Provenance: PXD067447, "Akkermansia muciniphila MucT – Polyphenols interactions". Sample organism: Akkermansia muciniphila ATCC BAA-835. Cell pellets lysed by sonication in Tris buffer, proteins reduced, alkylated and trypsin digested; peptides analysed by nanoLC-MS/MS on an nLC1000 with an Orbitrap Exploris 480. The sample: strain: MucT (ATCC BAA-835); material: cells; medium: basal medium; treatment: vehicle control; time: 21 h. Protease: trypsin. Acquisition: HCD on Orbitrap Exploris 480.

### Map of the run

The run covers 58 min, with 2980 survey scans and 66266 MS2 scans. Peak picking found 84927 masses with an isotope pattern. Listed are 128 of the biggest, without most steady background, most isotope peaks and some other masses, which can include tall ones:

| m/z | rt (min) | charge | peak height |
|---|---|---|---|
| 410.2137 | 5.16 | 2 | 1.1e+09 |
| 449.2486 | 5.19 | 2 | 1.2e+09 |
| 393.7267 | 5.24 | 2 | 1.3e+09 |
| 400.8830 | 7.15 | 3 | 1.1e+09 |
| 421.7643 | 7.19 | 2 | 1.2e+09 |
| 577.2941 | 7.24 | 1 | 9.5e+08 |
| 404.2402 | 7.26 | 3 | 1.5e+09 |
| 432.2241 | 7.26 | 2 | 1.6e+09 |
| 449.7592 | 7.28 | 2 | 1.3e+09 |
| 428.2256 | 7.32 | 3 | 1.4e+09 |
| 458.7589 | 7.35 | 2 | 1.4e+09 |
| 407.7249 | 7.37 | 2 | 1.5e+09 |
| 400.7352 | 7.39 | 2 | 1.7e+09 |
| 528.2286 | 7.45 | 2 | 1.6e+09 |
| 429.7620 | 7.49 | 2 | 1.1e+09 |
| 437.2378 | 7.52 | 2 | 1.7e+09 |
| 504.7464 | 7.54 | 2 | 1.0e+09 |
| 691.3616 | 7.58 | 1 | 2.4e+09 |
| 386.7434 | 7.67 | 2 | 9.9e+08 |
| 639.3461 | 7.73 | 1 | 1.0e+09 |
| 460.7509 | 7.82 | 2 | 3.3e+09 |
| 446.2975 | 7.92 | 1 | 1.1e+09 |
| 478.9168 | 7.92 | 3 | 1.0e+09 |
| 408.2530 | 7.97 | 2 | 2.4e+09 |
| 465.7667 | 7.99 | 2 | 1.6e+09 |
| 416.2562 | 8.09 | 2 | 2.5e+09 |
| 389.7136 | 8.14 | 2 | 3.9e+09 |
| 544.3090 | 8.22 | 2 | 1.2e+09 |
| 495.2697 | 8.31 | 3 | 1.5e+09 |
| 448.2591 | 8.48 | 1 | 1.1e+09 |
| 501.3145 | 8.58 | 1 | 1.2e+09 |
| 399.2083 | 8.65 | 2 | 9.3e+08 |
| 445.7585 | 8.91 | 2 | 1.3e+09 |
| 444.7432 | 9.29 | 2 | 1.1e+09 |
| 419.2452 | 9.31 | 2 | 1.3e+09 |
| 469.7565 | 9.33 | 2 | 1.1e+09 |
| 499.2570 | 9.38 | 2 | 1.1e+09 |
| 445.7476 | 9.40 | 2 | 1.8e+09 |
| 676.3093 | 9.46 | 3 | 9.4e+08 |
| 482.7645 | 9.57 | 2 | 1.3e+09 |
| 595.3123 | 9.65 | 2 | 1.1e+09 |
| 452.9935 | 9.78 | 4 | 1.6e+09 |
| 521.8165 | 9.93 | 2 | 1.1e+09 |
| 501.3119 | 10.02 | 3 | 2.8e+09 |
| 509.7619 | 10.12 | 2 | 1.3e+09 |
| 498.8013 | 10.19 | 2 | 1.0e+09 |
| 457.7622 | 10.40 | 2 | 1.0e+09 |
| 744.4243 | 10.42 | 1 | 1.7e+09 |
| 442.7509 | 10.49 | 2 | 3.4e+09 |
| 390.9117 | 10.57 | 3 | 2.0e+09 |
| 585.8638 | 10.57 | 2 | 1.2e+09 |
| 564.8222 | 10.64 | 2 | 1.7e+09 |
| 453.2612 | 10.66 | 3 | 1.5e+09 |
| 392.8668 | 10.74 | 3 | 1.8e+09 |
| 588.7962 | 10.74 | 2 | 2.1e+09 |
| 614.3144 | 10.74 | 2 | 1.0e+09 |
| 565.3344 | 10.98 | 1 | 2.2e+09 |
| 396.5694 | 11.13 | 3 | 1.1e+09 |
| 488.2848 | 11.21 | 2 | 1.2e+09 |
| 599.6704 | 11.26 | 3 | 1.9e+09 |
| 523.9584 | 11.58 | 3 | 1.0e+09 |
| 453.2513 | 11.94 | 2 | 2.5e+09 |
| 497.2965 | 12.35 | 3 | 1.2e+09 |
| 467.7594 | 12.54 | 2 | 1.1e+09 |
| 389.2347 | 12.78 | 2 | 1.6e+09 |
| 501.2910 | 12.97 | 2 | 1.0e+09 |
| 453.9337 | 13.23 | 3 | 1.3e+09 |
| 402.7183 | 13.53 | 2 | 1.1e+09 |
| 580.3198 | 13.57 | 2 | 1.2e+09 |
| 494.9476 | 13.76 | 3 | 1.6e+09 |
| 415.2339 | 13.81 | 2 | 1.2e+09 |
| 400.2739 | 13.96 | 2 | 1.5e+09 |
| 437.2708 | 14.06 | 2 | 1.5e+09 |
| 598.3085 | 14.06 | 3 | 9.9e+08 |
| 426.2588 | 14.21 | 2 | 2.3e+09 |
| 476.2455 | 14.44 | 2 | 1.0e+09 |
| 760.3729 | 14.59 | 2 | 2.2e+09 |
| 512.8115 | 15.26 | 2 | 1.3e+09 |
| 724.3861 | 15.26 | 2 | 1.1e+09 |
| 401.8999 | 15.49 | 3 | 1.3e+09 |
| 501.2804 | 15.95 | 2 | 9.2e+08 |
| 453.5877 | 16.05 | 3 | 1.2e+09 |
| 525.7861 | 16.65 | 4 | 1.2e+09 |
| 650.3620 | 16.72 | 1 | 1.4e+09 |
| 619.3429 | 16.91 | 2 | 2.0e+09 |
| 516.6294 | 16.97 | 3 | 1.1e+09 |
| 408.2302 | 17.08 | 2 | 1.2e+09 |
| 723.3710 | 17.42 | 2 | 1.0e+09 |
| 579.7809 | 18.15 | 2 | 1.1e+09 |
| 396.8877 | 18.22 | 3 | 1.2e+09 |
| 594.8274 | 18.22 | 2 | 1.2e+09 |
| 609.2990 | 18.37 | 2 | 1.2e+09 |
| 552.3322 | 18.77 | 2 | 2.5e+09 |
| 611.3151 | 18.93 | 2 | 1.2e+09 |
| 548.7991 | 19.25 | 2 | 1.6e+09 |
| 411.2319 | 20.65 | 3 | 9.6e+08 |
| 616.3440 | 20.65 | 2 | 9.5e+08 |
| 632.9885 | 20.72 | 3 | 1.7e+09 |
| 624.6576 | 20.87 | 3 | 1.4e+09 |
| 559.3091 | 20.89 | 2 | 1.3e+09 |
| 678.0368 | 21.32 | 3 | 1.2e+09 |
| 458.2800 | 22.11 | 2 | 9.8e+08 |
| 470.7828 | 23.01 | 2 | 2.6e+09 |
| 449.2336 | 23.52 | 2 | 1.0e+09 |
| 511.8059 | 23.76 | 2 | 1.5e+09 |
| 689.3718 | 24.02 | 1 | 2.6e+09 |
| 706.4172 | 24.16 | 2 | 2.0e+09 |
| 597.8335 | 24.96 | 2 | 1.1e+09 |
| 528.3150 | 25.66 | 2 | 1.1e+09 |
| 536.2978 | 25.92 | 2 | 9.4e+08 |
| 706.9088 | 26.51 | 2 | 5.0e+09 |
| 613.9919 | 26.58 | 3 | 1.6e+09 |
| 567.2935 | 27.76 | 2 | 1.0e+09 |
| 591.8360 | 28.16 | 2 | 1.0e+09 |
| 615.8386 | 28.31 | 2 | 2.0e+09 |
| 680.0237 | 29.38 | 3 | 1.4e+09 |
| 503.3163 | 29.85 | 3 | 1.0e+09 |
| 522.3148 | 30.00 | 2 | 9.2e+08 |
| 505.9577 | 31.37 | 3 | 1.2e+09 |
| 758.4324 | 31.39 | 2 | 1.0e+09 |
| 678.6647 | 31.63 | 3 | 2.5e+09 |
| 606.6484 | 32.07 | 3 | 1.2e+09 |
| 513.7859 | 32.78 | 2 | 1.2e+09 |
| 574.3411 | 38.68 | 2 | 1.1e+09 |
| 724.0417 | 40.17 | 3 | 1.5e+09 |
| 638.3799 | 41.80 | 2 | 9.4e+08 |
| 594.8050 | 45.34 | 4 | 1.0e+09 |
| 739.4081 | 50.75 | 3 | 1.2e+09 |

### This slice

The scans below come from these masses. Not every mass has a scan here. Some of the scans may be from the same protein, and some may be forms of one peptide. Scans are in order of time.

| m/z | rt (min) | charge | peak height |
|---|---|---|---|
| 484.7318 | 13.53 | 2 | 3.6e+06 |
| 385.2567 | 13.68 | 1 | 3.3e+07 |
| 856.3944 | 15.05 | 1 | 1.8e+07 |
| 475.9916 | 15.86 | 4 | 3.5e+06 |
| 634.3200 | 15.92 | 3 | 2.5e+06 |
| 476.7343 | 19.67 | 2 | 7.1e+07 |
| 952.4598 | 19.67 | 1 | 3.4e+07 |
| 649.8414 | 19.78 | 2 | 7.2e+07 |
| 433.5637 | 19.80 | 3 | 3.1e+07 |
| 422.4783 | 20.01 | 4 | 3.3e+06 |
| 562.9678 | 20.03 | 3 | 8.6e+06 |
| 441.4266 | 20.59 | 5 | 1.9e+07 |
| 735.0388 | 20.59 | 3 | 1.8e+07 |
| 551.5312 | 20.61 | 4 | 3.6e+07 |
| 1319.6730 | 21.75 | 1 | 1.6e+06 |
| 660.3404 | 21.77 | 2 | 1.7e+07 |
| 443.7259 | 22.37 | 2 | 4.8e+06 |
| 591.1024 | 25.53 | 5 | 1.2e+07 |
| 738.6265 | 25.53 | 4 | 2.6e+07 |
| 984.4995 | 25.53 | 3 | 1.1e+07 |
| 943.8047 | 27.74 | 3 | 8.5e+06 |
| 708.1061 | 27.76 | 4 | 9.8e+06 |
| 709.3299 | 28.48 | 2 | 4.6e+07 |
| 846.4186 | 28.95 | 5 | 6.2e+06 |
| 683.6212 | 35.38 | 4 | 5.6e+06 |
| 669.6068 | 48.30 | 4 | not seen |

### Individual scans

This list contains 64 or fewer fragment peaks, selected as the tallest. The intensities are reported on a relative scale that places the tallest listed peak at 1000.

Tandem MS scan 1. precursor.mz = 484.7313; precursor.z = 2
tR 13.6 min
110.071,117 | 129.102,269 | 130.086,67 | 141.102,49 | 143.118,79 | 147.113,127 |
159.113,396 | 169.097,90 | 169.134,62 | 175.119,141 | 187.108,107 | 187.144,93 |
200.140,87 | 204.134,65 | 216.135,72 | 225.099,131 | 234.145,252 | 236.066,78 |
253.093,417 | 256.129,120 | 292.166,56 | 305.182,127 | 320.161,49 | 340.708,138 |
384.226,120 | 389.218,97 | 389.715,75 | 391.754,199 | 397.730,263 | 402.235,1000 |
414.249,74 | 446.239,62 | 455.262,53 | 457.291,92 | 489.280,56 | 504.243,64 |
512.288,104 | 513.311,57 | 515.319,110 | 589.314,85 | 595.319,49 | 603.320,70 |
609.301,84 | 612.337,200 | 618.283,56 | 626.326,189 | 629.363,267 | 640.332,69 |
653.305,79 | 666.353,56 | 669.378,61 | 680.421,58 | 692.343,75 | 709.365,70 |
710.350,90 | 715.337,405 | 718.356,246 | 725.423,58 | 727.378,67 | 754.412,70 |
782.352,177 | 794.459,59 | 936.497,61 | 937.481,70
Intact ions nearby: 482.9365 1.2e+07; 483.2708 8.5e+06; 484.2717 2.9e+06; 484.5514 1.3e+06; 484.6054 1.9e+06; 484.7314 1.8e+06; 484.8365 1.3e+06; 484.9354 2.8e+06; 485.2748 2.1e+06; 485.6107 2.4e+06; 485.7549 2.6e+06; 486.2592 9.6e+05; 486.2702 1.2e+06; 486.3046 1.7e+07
Matches:
1. SVEM[+15.9949]TVMR, low
2. SVEMTVM[+15.9949]R, very low
The doubt is over which residue is modified.
Fragment assignments (top candidate): 159.11 is a_2 | 169.10 is b_2-H2O | 175.12 is y_1 | 187.11 is b_2 | 589.31 is y_5-CH4SO | 653.31 is y_5 | 718.36 is y_6-CH4SO | 782.35 is y_6

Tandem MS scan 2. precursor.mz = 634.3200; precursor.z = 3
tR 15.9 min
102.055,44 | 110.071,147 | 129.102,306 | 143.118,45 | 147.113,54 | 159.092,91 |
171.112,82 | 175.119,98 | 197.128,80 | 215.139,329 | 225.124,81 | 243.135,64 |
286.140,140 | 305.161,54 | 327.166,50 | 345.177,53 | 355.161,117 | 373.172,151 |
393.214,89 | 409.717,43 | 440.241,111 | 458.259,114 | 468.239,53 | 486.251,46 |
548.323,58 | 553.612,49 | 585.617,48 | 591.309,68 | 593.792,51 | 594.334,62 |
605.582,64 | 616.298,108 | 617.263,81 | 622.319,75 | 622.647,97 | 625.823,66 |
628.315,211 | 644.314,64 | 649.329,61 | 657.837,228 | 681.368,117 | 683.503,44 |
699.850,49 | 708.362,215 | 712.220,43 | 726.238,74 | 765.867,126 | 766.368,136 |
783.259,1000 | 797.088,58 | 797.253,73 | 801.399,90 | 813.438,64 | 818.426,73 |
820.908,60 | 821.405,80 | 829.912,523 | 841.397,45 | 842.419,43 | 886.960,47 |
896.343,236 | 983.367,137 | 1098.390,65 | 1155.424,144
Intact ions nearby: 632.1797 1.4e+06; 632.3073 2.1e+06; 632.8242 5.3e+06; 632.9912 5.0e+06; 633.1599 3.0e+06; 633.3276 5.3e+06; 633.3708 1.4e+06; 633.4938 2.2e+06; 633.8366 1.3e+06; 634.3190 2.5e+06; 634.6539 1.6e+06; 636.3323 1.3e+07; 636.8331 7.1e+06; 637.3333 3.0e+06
Matches:
1. ELGWTPRQDHSSGFRK, high
Fragment assignments: 102.06 is a_1 | 110.07 is imm(H) | 129.10 is y_1-H2O | 147.11 is y_1 | 159.09 is imm(W) | 215.14 is a_2 | 225.12 is b_2-H2O | 243.14 is b_2 | 409.72 is y_7++ | 553.61 is y_14+++ | 591.31 is y_15+++ | 594.33 is y_5 | 628.32 is parent-H2O+++ | 649.33 is y_11-NH3++ | 657.84 is y_11++ | 681.37 is y_6 | 699.85 is y_12-NH3++ | 708.36 is y_12++ | 801.40 is y_13++ | 818.43 is y_7 | 820.91 is y_14-H2O++ | 821.41 is y_14-NH3++ | 829.91 is y_14++

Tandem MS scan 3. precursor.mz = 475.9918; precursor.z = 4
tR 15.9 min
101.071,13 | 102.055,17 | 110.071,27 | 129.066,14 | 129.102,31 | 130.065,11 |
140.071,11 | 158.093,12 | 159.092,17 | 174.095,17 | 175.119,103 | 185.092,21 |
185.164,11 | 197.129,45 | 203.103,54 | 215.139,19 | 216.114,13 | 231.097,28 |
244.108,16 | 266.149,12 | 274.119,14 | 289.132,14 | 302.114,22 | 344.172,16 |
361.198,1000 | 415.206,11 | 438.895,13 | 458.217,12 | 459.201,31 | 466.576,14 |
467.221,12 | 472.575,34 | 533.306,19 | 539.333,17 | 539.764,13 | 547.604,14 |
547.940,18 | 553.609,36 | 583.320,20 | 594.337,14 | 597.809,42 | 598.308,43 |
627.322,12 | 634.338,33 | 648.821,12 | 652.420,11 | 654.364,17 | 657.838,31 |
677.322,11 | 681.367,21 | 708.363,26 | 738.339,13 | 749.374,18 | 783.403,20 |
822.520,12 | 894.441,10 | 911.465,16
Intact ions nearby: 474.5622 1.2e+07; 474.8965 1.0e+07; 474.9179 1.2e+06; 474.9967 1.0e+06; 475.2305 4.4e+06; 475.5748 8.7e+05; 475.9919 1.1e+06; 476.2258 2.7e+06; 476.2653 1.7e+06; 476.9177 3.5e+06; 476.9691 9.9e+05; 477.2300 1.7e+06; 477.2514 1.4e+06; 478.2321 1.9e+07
The same neutral mass as scan 2, in a different charge state and at about the same time. Recurring here: scan 2's y_5, y_6, y_11++, y_12++ and y_14+++.
Matches:
1. ELGWTPRQDHSSGFRK, fairly high
Fragment assignments: 101.07 is imm(Q) | 102.06 is a_1 | 110.07 is imm(H) | 129.10 is y_1-H2O | 159.09 is imm(W) | 215.14 is a_2 | 438.90 is y_11+++ | 472.58 is y_12+++ | 553.61 is y_14+++ | 594.34 is y_5 | 657.84 is y_11++ | 681.37 is y_6 | 708.36 is y_12++

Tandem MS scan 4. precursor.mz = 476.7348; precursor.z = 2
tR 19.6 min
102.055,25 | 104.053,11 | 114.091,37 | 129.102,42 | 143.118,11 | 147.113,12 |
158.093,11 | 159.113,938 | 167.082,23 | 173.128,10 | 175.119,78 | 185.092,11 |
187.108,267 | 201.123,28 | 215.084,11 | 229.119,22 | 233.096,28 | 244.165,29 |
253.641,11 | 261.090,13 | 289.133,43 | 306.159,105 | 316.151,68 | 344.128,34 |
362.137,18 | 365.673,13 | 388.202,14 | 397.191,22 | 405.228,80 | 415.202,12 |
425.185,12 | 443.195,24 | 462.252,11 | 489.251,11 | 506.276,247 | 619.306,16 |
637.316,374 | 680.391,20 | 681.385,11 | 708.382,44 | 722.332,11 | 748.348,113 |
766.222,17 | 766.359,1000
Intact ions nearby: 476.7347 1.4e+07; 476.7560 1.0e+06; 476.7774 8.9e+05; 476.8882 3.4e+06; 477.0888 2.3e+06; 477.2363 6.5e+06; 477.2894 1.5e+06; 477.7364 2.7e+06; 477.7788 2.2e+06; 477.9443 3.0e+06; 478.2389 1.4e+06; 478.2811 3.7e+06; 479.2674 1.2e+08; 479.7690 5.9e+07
Matches:
1. SVEMTVMR, high
Fragment assignments: 102.06 is imm(E) | 104.05 is imm(M) | 158.09 is y_1-NH3 | 159.11 is a_2 | 173.13 is TV-CO internal | 175.12 is y_1 | 187.11 is b_2 | 201.12 is TV internal | 215.08 is MT-H2O internal | 229.12 is VE internal | 233.10 is MT internal | 253.64 is y_4++ | 261.09 is EM internal | 289.13 is y_2-NH3 | 306.16 is y_2 | 316.15 is b_3 | 344.13 is EMT-H2O internal | 362.14 is EMT internal | 388.20 is y_3-NH3 | 405.23 is y_3 | 489.25 is y_4-NH3 | 506.28 is y_4 | 619.31 is y_5-H2O | 637.32 is y_5 | 748.35 is y_6-H2O | 766.36 is y_6

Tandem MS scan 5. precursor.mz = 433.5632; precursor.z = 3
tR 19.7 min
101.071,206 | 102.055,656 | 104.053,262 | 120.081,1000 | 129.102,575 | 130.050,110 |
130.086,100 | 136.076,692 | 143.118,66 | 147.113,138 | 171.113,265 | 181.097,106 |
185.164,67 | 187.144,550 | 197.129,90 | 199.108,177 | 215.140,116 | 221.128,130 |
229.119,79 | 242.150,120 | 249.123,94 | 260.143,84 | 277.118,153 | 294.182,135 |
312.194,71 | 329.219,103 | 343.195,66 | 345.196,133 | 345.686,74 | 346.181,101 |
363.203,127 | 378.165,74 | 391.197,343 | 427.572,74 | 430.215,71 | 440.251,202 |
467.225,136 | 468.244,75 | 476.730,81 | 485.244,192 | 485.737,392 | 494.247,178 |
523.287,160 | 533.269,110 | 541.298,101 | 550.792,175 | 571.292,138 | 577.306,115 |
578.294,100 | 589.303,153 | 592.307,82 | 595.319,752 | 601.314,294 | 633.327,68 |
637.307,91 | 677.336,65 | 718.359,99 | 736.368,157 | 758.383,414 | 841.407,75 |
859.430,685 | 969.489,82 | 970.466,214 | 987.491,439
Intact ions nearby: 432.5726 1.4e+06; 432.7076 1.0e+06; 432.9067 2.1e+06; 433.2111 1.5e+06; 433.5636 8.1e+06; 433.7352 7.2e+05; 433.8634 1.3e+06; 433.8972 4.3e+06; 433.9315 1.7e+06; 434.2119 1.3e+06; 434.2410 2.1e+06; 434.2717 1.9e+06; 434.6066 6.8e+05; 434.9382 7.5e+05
Matches:
1. LPTGASGNSEPLR, low
Fragment assignments: 102.06 is imm(E) | 294.18 is b_3-H2O | 312.19 is b_3 | 430.22 is y_8++ | 440.25 is b_5 | 485.24 is y_10-H2O++ | 485.74 is y_10-NH3++ | 494.25 is y_10++ | 841.41 is y_8-H2O | 859.43 is y_8 | 969.49 is y_10-H2O | 970.47 is y_10-NH3 | 987.49 is y_10

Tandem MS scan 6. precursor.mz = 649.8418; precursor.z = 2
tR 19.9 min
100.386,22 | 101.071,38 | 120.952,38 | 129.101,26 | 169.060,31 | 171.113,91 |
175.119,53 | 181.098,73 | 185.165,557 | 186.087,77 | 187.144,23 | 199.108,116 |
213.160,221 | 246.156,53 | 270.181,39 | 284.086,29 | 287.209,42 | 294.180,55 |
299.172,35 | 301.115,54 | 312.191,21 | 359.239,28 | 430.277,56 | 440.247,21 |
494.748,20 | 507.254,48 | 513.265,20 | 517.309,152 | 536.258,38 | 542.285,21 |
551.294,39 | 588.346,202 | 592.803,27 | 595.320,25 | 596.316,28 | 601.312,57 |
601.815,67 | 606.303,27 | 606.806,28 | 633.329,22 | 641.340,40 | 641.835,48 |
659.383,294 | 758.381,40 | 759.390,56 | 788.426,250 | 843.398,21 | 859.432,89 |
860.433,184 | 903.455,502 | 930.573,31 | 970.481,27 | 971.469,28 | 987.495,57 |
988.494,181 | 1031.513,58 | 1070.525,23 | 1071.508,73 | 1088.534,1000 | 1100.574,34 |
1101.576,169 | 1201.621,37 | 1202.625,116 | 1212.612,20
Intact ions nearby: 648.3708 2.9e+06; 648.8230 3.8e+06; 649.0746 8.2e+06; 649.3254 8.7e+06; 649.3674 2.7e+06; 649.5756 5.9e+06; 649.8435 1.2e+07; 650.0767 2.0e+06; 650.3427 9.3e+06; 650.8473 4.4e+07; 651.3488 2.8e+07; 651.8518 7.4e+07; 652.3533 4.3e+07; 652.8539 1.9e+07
Matches:
1. LPTGASGNSEPLR, fairly high
Fragment assignments: 175.12 is y_1 | 294.18 is b_3-H2O | 312.19 is b_3 | 440.25 is b_5 | 536.26 is y_11-NH3++ | 859.43 is y_8 | 987.50 is y_10 | 1070.53 is y_11-H2O | 1071.51 is y_11-NH3 | 1088.53 is y_11

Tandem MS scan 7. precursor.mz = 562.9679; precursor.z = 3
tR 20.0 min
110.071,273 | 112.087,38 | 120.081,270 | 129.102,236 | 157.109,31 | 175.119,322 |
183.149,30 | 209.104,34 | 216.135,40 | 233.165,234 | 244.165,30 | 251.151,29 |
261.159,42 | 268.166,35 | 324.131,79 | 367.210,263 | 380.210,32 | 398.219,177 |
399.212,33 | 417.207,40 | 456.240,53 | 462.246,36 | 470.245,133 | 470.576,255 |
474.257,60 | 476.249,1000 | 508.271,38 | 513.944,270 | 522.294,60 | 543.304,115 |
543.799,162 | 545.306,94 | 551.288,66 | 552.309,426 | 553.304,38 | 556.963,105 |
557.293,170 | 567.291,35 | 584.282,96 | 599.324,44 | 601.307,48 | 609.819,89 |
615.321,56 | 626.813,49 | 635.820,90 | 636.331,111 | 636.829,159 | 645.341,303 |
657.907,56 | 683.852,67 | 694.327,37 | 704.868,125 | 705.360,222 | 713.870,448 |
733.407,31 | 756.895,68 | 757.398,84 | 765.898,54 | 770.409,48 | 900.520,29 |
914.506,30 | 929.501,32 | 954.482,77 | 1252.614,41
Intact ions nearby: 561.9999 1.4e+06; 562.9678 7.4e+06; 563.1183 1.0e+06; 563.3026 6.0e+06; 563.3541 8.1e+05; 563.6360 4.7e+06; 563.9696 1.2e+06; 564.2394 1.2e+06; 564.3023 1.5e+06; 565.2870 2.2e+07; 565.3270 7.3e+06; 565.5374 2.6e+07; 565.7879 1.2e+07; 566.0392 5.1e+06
Matches:
1. FLHADVRDASLMRR, high
Fragment assignments: 110.07 is imm(H) | 112.09 is imm(R-NH3) | 120.08 is imm(F) | 157.11 is y_1-H2O | 175.12 is y_1 | 209.10 is HA internal | 233.17 is a_2 | 251.15 is LH internal | 261.16 is b_2 | 324.13 is HAD internal | 367.21 is y_6++ | 380.21 is b_3-H2O | 398.22 is b_3 | 476.25 is y_12+++ | 513.94 is y_13+++ | 543.30 is y_9-H2O++ | 543.80 is y_9-NH3++ | 552.31 is y_9++ | 556.96 is parent-H2O+++ | 557.29 is parent-NH3+++ | 584.28 is b_5 | 601.31 is y_10-NH3++ | 609.82 is y_10++ | 636.33 is y_11-H2O++ | 636.83 is y_11-NH3++ | 645.34 is y_11++ | 704.87 is y_12-H2O++ | 705.36 is y_12-NH3++ | 713.87 is y_12++ | 733.41 is y_6 | 756.90 is b_13++ | 757.40 is b_13++ iso1 | 770.41 is y_13++ | 954.48 is b_8

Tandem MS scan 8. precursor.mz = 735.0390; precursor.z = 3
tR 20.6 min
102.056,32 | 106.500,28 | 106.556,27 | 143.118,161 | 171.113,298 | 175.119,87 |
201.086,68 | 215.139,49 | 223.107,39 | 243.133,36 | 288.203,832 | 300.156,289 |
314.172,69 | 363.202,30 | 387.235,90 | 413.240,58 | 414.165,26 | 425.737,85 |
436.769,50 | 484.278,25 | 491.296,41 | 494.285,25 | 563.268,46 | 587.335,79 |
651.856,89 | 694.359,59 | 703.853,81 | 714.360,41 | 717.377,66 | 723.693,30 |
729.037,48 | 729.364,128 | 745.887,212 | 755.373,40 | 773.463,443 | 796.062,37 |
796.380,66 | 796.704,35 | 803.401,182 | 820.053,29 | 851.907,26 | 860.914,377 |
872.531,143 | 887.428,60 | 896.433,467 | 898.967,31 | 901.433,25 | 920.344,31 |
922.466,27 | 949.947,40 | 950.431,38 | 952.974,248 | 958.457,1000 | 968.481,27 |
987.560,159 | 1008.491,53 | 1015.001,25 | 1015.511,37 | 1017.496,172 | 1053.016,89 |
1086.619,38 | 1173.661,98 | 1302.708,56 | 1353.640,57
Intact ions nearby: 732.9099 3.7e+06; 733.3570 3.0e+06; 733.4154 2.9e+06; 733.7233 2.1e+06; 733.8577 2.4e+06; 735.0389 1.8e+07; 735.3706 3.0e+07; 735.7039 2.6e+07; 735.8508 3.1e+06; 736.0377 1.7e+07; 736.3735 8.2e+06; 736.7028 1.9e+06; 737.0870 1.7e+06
Matches:
1. SYREQISFVQDRPGHDLR, fairly high
Fragment assignments: 102.06 is imm(E) | 175.12 is y_1 | 223.11 is a_2 | 288.20 is y_2 | 425.74 is y_7++ | 694.36 is y_6 | 729.04 is parent-H2O+++ | 729.36 is parent-NH3+++ | 755.37 is b_12++ | 898.97 is y_15++ | 949.95 is b_16-NH3++ | 958.46 is b_16++ | 968.48 is y_16-NH3++ | 1015.00 is b_17++ | 1015.51 is b_17++ iso1 | 1353.64 is b_11

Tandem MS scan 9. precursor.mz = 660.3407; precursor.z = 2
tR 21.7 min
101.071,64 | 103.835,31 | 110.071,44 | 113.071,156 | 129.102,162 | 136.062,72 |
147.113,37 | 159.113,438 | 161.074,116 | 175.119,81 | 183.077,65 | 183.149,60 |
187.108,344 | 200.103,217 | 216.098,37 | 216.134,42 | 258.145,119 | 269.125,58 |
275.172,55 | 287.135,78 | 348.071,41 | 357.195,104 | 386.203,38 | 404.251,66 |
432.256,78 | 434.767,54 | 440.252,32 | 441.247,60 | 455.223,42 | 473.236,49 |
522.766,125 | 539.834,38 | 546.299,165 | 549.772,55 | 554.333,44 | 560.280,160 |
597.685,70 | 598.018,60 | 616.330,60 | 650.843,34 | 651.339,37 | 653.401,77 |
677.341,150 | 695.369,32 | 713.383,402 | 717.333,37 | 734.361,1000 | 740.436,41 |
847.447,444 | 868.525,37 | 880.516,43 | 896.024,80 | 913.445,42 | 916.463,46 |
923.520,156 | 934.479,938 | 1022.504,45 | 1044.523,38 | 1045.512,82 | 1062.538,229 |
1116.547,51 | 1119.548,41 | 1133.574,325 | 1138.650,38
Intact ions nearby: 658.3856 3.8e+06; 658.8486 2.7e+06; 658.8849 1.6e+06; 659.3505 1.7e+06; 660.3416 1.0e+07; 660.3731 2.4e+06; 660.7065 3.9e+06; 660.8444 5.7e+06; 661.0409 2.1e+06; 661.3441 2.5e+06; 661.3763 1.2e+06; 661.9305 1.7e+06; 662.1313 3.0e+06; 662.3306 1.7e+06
Matches:
1. SVAQSLGMNGTVR, high
Fragment assignments: 101.07 is imm(Q) | 159.11 is a_2 | 175.12 is y_1 | 187.11 is b_2 | 200.10 is AQ internal | 216.10 is QS internal | 258.15 is b_3 | 269.13 is AQS-H2O internal | 287.14 is AQS internal | 386.20 is b_4 | 432.26 is y_4 | 455.22 is b_5-H2O | 473.24 is b_5 | 522.77 is y_10-H2O++ | 546.30 is y_5 | 651.34 is parent-H2O++ | 677.34 is y_6 | 717.33 is y_7-NH3 | 734.36 is y_7 | 847.45 is y_8 | 916.46 is y_9-H2O | 934.48 is y_9 | 1044.52 is y_10-H2O | 1045.51 is y_10-NH3 | 1062.54 is y_10 | 1116.55 is y_11-NH3 | 1133.57 is y_11
Likely interfering peptide: GMPTNKLVSKPLPPDLGSK [z=3] - 147.11 is y_1 | 404.25 is y_4 | 616.33 is y_6 | 713.38 is y_7 | 923.52 is y_9 | 1138.65 is y_11

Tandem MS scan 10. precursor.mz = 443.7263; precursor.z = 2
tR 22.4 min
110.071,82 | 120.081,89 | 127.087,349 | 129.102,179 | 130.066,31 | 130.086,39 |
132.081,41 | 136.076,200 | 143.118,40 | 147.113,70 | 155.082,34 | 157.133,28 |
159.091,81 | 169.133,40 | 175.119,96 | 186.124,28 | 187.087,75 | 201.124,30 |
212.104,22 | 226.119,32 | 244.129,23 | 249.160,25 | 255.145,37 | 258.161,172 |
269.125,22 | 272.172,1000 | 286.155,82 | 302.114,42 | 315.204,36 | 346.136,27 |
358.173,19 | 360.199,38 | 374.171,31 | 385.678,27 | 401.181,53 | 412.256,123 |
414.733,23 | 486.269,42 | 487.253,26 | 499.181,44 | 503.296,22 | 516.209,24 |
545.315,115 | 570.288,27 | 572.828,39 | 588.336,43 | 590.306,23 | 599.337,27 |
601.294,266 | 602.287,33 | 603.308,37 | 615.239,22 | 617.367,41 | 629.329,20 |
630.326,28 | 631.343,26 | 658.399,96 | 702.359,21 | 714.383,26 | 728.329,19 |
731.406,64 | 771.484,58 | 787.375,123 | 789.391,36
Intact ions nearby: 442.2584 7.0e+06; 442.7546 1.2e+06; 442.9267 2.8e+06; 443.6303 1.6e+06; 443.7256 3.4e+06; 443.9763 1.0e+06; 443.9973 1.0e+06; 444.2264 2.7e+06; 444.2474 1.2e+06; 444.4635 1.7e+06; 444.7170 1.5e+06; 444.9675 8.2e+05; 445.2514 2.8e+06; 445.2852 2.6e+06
Matches:
1. VWDVDPR, high
Fragment assignments: 159.09 is imm(W) | 175.12 is y_1 | 255.15 is y_2-NH3 | 258.16 is a_2 | 272.17 is y_2 | 286.16 is b_2 | 302.11 is WD internal | 385.68 is y_6-NH3++ | 401.18 is b_3 | 486.27 is y_4 | 516.21 is WDVD internal | 601.29 is y_5 | 787.38 is y_6

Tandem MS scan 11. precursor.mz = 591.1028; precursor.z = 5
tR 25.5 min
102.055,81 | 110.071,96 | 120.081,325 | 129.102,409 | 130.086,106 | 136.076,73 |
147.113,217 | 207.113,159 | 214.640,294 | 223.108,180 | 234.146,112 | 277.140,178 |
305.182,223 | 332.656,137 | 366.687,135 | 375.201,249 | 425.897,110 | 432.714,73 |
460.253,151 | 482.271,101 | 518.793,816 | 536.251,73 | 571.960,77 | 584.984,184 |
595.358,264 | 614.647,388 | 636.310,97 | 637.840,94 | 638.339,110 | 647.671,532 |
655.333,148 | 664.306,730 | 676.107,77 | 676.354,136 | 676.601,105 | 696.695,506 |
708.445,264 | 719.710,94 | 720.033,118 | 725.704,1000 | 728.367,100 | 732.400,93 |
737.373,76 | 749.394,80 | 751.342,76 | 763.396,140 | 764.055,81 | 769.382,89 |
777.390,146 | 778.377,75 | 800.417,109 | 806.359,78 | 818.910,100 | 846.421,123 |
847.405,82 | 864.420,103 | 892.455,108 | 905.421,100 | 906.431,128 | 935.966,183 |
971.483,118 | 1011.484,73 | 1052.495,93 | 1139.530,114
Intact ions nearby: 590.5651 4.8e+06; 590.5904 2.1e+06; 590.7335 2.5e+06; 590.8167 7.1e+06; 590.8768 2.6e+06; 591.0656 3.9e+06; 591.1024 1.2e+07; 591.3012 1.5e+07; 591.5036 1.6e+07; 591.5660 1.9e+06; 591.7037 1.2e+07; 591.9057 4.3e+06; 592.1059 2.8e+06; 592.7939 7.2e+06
Matches:
1. SYREQISFVQDRPGHDLRYAIDASK, fairly high
Fragment assignments: 102.06 is imm(E) | 110.07 is imm(H) | 120.08 is imm(F) | 129.10 is y_1-H2O | 130.09 is y_1-NH3 | 136.08 is imm(Y) | 147.11 is y_1 | 223.11 is a_2 | 234.15 is y_2 | 305.18 is y_3 | 332.66 is b_5++ | 375.20 is FVQ internal | 432.71 is b_7++ | 518.79 is y_9++ | 536.25 is b_4 | 571.96 is y_15+++ | 614.65 is y_16+++ | 636.31 is a_5 | 647.67 is y_17+++ | 664.31 is b_5 | 676.35 is PGHDLR internal | 696.70 is y_18+++ | 725.70 is y_19+++ | 749.39 is a_6 | 763.40 is y_20+++ | 777.39 is b_6 | 864.42 is b_7 | 1011.48 is b_8

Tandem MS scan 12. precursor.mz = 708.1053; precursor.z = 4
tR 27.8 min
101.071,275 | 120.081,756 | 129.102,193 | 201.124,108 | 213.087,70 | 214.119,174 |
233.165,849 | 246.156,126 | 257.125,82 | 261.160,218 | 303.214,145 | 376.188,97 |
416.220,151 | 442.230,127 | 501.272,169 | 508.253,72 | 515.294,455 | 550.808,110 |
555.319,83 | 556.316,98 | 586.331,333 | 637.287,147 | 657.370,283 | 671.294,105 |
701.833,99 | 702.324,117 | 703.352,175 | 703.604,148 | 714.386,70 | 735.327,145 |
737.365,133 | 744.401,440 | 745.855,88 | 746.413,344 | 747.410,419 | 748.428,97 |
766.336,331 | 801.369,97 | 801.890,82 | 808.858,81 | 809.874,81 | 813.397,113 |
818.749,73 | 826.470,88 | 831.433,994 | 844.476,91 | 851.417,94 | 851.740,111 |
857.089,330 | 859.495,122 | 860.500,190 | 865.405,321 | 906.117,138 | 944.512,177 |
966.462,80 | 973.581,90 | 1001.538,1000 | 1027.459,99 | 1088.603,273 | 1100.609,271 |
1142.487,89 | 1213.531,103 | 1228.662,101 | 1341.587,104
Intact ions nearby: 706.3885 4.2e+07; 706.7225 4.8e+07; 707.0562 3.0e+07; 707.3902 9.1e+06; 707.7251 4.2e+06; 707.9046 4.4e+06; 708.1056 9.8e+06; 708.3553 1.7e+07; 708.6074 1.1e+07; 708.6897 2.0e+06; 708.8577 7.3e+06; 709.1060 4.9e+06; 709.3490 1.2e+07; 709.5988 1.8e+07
Matches:
1. LFDNMNDRPLADAQQVGISSAAPDRK, high
Fragment assignments: 101.07 is imm(Q) | 120.08 is imm(F) | 129.10 is y_1-H2O | 201.12 is IS internal | 213.09 is PD internal | 233.17 is a_2 | 257.13 is QQ internal | 261.16 is b_2 | 303.21 is y_2 | 376.19 is b_3 | 416.22 is y_8++ | 501.27 is y_10++ | 515.29 is y_4 | 550.81 is y_11++ | 586.33 is y_5 | 657.37 is y_6 | 703.60 is parent-H2O++++ | 714.39 is y_14++ | 744.40 is y_7 | 801.37 is b_14++ | 818.75 is y_23+++ | 831.43 is y_8 | 857.09 is y_24+++ | 865.41 is b_15++ | 906.12 is y_25+++ | 944.51 is y_9 | 1001.54 is y_10 | 1100.61 is y_11 | 1228.66 is y_12

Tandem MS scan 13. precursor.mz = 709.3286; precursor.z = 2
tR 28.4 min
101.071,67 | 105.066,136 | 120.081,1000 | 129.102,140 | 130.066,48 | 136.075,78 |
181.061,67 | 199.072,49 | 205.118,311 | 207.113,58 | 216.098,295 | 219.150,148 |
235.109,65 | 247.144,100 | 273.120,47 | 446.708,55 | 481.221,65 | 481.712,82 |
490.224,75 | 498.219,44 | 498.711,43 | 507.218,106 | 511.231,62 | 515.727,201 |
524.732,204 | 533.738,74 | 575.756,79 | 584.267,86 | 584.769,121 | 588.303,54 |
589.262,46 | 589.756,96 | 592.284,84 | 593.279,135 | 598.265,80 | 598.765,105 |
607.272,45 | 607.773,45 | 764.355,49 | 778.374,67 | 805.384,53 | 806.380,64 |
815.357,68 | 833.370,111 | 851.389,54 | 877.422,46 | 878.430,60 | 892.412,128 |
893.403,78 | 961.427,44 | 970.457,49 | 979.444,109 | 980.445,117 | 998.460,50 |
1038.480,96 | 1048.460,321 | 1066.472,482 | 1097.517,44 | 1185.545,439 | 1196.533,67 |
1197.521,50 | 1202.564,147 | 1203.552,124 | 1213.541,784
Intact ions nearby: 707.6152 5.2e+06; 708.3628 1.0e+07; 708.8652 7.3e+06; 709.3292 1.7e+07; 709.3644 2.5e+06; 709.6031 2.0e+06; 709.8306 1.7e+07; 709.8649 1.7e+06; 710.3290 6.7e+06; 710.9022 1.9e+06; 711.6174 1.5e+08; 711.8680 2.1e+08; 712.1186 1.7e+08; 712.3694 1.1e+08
Matches:
1. SQGYRWNSSFVS, high
Fragment assignments: 101.07 is imm(Q) | 120.08 is imm(F) | 136.08 is imm(Y) | 199.07 is b_2-NH3 | 205.12 is y_2 | 207.11 is SF-CO internal | 216.10 is b_2 | 219.15 is FV-CO internal | 235.11 is SF internal | 247.14 is FV internal | 273.12 is b_3 | 446.71 is b_7++ | 481.22 is b_8-H2O++ | 481.71 is b_8-NH3++ | 490.22 is b_8++ | 524.73 is b_9-H2O++ | 533.74 is b_9++ | 592.28 is b_5 | 593.28 is y_10-NH3++ | 598.27 is b_10-H2O++ | 598.77 is b_10-NH3++ | 607.27 is b_10++ | 607.77 is b_10++ iso1 | 778.37 is b_6 | 892.41 is b_7 | 961.43 is b_8-H2O | 979.44 is b_8 | 980.45 is b_8 iso1 | 1038.48 is a_9 | 1048.46 is b_9-H2O | 1066.47 is b_9 | 1185.55 is y_10-NH3 | 1202.56 is y_10 | 1213.54 is b_10

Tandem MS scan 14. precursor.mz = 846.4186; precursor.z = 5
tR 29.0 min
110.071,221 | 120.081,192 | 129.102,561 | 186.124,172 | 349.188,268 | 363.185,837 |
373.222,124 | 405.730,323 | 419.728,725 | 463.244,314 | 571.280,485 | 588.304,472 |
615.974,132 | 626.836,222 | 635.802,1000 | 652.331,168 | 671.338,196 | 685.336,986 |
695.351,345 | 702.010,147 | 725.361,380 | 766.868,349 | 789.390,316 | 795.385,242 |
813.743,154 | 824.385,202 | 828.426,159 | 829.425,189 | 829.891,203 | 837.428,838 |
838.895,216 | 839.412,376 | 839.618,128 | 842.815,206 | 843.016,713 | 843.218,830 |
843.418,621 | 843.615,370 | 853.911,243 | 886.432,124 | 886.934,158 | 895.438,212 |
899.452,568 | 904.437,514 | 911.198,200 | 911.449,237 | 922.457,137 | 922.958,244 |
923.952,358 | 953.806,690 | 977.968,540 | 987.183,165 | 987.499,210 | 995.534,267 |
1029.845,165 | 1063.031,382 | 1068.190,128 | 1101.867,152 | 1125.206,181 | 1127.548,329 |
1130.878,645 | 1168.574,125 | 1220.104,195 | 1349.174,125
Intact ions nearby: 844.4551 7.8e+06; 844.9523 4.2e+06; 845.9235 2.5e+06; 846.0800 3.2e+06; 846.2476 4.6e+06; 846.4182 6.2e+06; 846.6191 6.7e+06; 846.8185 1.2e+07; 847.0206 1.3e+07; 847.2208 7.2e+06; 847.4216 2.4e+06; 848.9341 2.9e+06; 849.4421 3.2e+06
Matches:
1. FRFHHISTDEVYGSLGKEGLFTESTPYRPHSPYSASK, high
Fragment assignments: 110.07 is imm(H) | 120.08 is imm(F) | 129.10 is y_1-H2O | 186.12 is GK internal | 363.19 is b_5++ | 419.73 is b_6++ | 463.24 is b_7++ | 571.28 is b_9++ | 588.30 is b_4 | 635.80 is b_10++ | 652.33 is y_6 | 685.34 is b_11++ | 695.35 is y_12++ | 702.01 is b_18+++ | 725.36 is b_5 | 766.87 is b_12++ | 789.39 is y_14++ | 795.39 is b_13++ | 813.74 is y_22+++ | 829.89 is b_14-H2O++ | 838.90 is b_14++ | 842.82 is parent-H2O^5 | 843.02 is parent-NH3^5 | 843.22 is parent-NH3^5 iso1 | 843.42 is parent-NH3^5 iso2 | 843.62 is parent-NH3^5 iso3 | 853.91 is y_15++ | 886.43 is b_15-H2O++ | 886.93 is b_15-NH3++ | 895.44 is b_15++ | 899.45 is y_25+++ | 904.44 is y_16++ | 923.95 is b_16++ | 953.81 is y_26+++ | 977.97 is y_17++ | 1029.85 is y_28+++ | 1063.03 is y_19++ | 1068.19 is y_29+++ | 1101.87 is y_30+++ | 1127.55 is y_20++ | 1130.88 is y_31+++ | 1168.57 is y_32+++ | 1220.10 is y_22++

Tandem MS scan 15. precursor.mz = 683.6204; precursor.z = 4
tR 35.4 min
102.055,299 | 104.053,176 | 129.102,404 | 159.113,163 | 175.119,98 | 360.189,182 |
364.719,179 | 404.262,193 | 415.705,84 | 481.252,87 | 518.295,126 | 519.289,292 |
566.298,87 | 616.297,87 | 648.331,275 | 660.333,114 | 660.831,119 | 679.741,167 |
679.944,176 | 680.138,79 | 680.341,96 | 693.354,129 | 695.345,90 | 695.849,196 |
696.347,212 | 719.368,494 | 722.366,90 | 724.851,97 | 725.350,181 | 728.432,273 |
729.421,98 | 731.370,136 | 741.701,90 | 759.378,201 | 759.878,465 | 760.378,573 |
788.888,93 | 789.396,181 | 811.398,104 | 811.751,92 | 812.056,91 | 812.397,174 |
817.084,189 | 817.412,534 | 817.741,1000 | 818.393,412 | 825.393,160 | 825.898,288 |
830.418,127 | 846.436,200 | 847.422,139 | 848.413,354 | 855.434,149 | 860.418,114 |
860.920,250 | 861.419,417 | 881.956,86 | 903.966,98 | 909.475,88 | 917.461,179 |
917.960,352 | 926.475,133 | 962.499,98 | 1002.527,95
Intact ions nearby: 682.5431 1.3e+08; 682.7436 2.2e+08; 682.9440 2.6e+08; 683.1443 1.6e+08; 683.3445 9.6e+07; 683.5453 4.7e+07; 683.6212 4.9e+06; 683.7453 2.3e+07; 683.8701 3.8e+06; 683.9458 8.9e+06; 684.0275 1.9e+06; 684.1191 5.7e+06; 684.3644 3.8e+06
Matches:
1. SVEMTVMRLRDKLGAASASPLETLR, low
Fragment assignments: 102.06 is imm(E) | 104.05 is imm(M) | 159.11 is a_2 | 175.12 is y_1 | 364.72 is y_6++ | 518.30 is y_4 | 728.43 is y_6 | 1002.53 is b_19++

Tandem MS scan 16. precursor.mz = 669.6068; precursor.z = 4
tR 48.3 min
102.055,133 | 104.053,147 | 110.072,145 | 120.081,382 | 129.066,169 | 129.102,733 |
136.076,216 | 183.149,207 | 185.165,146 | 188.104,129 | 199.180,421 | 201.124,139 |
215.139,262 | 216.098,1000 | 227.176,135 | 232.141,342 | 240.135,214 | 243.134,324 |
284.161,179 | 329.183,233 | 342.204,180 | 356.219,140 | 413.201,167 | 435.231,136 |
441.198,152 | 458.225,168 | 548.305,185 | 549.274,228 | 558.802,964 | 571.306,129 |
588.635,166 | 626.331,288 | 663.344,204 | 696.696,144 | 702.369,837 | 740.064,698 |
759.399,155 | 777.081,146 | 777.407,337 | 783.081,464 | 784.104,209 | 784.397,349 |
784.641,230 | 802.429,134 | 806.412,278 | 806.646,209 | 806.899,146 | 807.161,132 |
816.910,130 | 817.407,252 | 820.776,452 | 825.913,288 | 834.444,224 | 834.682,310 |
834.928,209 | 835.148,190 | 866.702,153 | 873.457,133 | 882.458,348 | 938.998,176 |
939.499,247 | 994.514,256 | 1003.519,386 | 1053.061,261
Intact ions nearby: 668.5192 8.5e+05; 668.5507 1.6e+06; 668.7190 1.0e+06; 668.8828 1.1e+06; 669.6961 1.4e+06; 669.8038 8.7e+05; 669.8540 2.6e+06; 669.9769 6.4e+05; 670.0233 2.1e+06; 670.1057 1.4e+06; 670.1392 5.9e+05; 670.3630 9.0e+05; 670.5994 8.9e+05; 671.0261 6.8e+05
Matches:
1. TNLELVELLCSHLDELRPRPDGR, high
Fragment assignments: 102.06 is imm(E) | 110.07 is imm(H) | 188.10 is a_2 | 199.18 is LL-CO internal | 215.14 is LE-CO internal | 216.10 is b_2 | 227.18 is LL internal | 232.14 is y_2 | 243.13 is LE internal | 329.18 is b_3 | 342.20 is ELV internal | 356.22 is LEL internal | 441.20 is b_4-NH3 | 458.23 is b_4 | 548.31 is y_9++ | 571.31 is b_5 | 588.64 is y_15+++ | 626.33 is y_16+++ | 702.37 is y_18+++ | 740.06 is y_19+++ | 777.08 is b_20+++ | 783.08 is y_20+++ | 816.91 is y_14-H2O++ | 817.41 is y_14-NH3++ | 820.78 is y_21+++ | 825.91 is y_14++ | 834.44 is b_22+++ | 873.46 is y_15-H2O++ | 882.46 is y_15++ | 939.00 is y_16++ | 939.50 is y_16++ iso1 | 994.51 is y_17-H2O++ | 1003.52 is y_17++ | 1053.06 is y_18++

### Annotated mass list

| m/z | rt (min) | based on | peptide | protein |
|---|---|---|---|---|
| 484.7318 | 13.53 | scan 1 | SVEM[+15.9949]TVMR (site uncertain) | Two component transcriptional regulator, winged helix family (B2UMJ0) |
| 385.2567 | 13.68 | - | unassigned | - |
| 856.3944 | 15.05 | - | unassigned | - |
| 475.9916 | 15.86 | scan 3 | ELGWTPRQDHSSGFRK | dTDP-glucose 4,6-dehydratase (B2UMA4) |
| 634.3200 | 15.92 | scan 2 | ELGWTPRQDHSSGFRK | dTDP-glucose 4,6-dehydratase (B2UMA4) |
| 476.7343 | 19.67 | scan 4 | SVEMTVMR | Two component transcriptional regulator, winged helix family (B2UMJ0) |
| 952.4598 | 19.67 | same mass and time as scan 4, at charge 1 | SVEMTVMR | Two component transcriptional regulator, winged helix family (B2UMJ0) |
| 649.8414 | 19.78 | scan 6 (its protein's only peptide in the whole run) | LPTGASGNSEPLR | Uncharacterized protein (A0AAP8NKC3) (rests on one peptide) |
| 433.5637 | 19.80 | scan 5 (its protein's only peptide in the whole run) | LPTGASGNSEPLR (only a guess) | Uncharacterized protein (A0AAP8NKC3), if the peptide is right (rests on one peptide) |
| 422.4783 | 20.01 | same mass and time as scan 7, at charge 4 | FLHADVRDASLMRR | dTDP-glucose 4,6-dehydratase (B2UMA4) |
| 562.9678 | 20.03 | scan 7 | FLHADVRDASLMRR | dTDP-glucose 4,6-dehydratase (B2UMA4) |
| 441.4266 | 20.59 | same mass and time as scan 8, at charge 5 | SYREQISFVQDRPGHDLR | dTDP-glucose 4,6-dehydratase (B2UMA4) |
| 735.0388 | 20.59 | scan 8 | SYREQISFVQDRPGHDLR | dTDP-glucose 4,6-dehydratase (B2UMA4) |
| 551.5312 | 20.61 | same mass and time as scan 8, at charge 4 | SYREQISFVQDRPGHDLR | dTDP-glucose 4,6-dehydratase (B2UMA4) |
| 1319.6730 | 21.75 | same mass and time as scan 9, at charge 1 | SVAQSLGMNGTVR | Cytochrome c class I (B2UN77) |
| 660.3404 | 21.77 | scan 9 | SVAQSLGMNGTVR | Cytochrome c class I (B2UN77) |
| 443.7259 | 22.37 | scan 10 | VWDVDPR | Two component transcriptional regulator, winged helix family (B2UMJ0) |
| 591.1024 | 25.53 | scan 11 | SYREQISFVQDRPGHDLRYAIDASK | dTDP-glucose 4,6-dehydratase (B2UMA4) |
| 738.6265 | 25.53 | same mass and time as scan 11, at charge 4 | SYREQISFVQDRPGHDLRYAIDASK | dTDP-glucose 4,6-dehydratase (B2UMA4) |
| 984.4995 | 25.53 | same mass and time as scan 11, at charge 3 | SYREQISFVQDRPGHDLRYAIDASK | dTDP-glucose 4,6-dehydratase (B2UMA4) |
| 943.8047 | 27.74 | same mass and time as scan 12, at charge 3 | LFDNMNDRPLADAQQVGISSAAPDRK | Cytochrome c class I (B2UN77) |
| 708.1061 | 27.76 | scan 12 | LFDNMNDRPLADAQQVGISSAAPDRK | Cytochrome c class I (B2UN77) |
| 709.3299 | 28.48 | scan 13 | SQGYRWNSSFVS | Two component transcriptional regulator, winged helix family (B2UMJ0) |
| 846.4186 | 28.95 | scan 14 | FRFHHISTDEVYGSLGKEGLFTESTPYRPHSPYSASK | dTDP-glucose 4,6-dehydratase (B2UMA4) |
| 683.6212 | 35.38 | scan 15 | SVEMTVMRLRDKLGAASASPLETLR (uncertain) | Two component transcriptional regulator, winged helix family (B2UMJ0), if the peptide is right |
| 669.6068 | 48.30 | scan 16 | TNLELVELLCSHLDELRPRPDGR | dTDP-glucose 4,6-dehydratase (B2UMA4) |

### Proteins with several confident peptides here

- Scans 1, 4, 10 and 13: 3 peptides of Two component transcriptional regulator, winged helix family (Amuc_1728, B2UMJ0). These scans cover residues 186-192, 198-205 and 223-234 of its 234 residues. Scan 15 may belong here too.
- Scans 2, 3, 7, 8, 11, 14 and 16: 6 peptides of dTDP-glucose 4,6-dehydratase (Amuc_0209, B2UMA4). These scans cover residues 53-66, 125-161, 255-302 and 306-321 of its 350 residues.
- Scans 9 and 12: 2 peptides of Cytochrome c class I (Amuc_1874, B2UN77). These scans cover residues 33-58 and 66-78 of its 220 residues.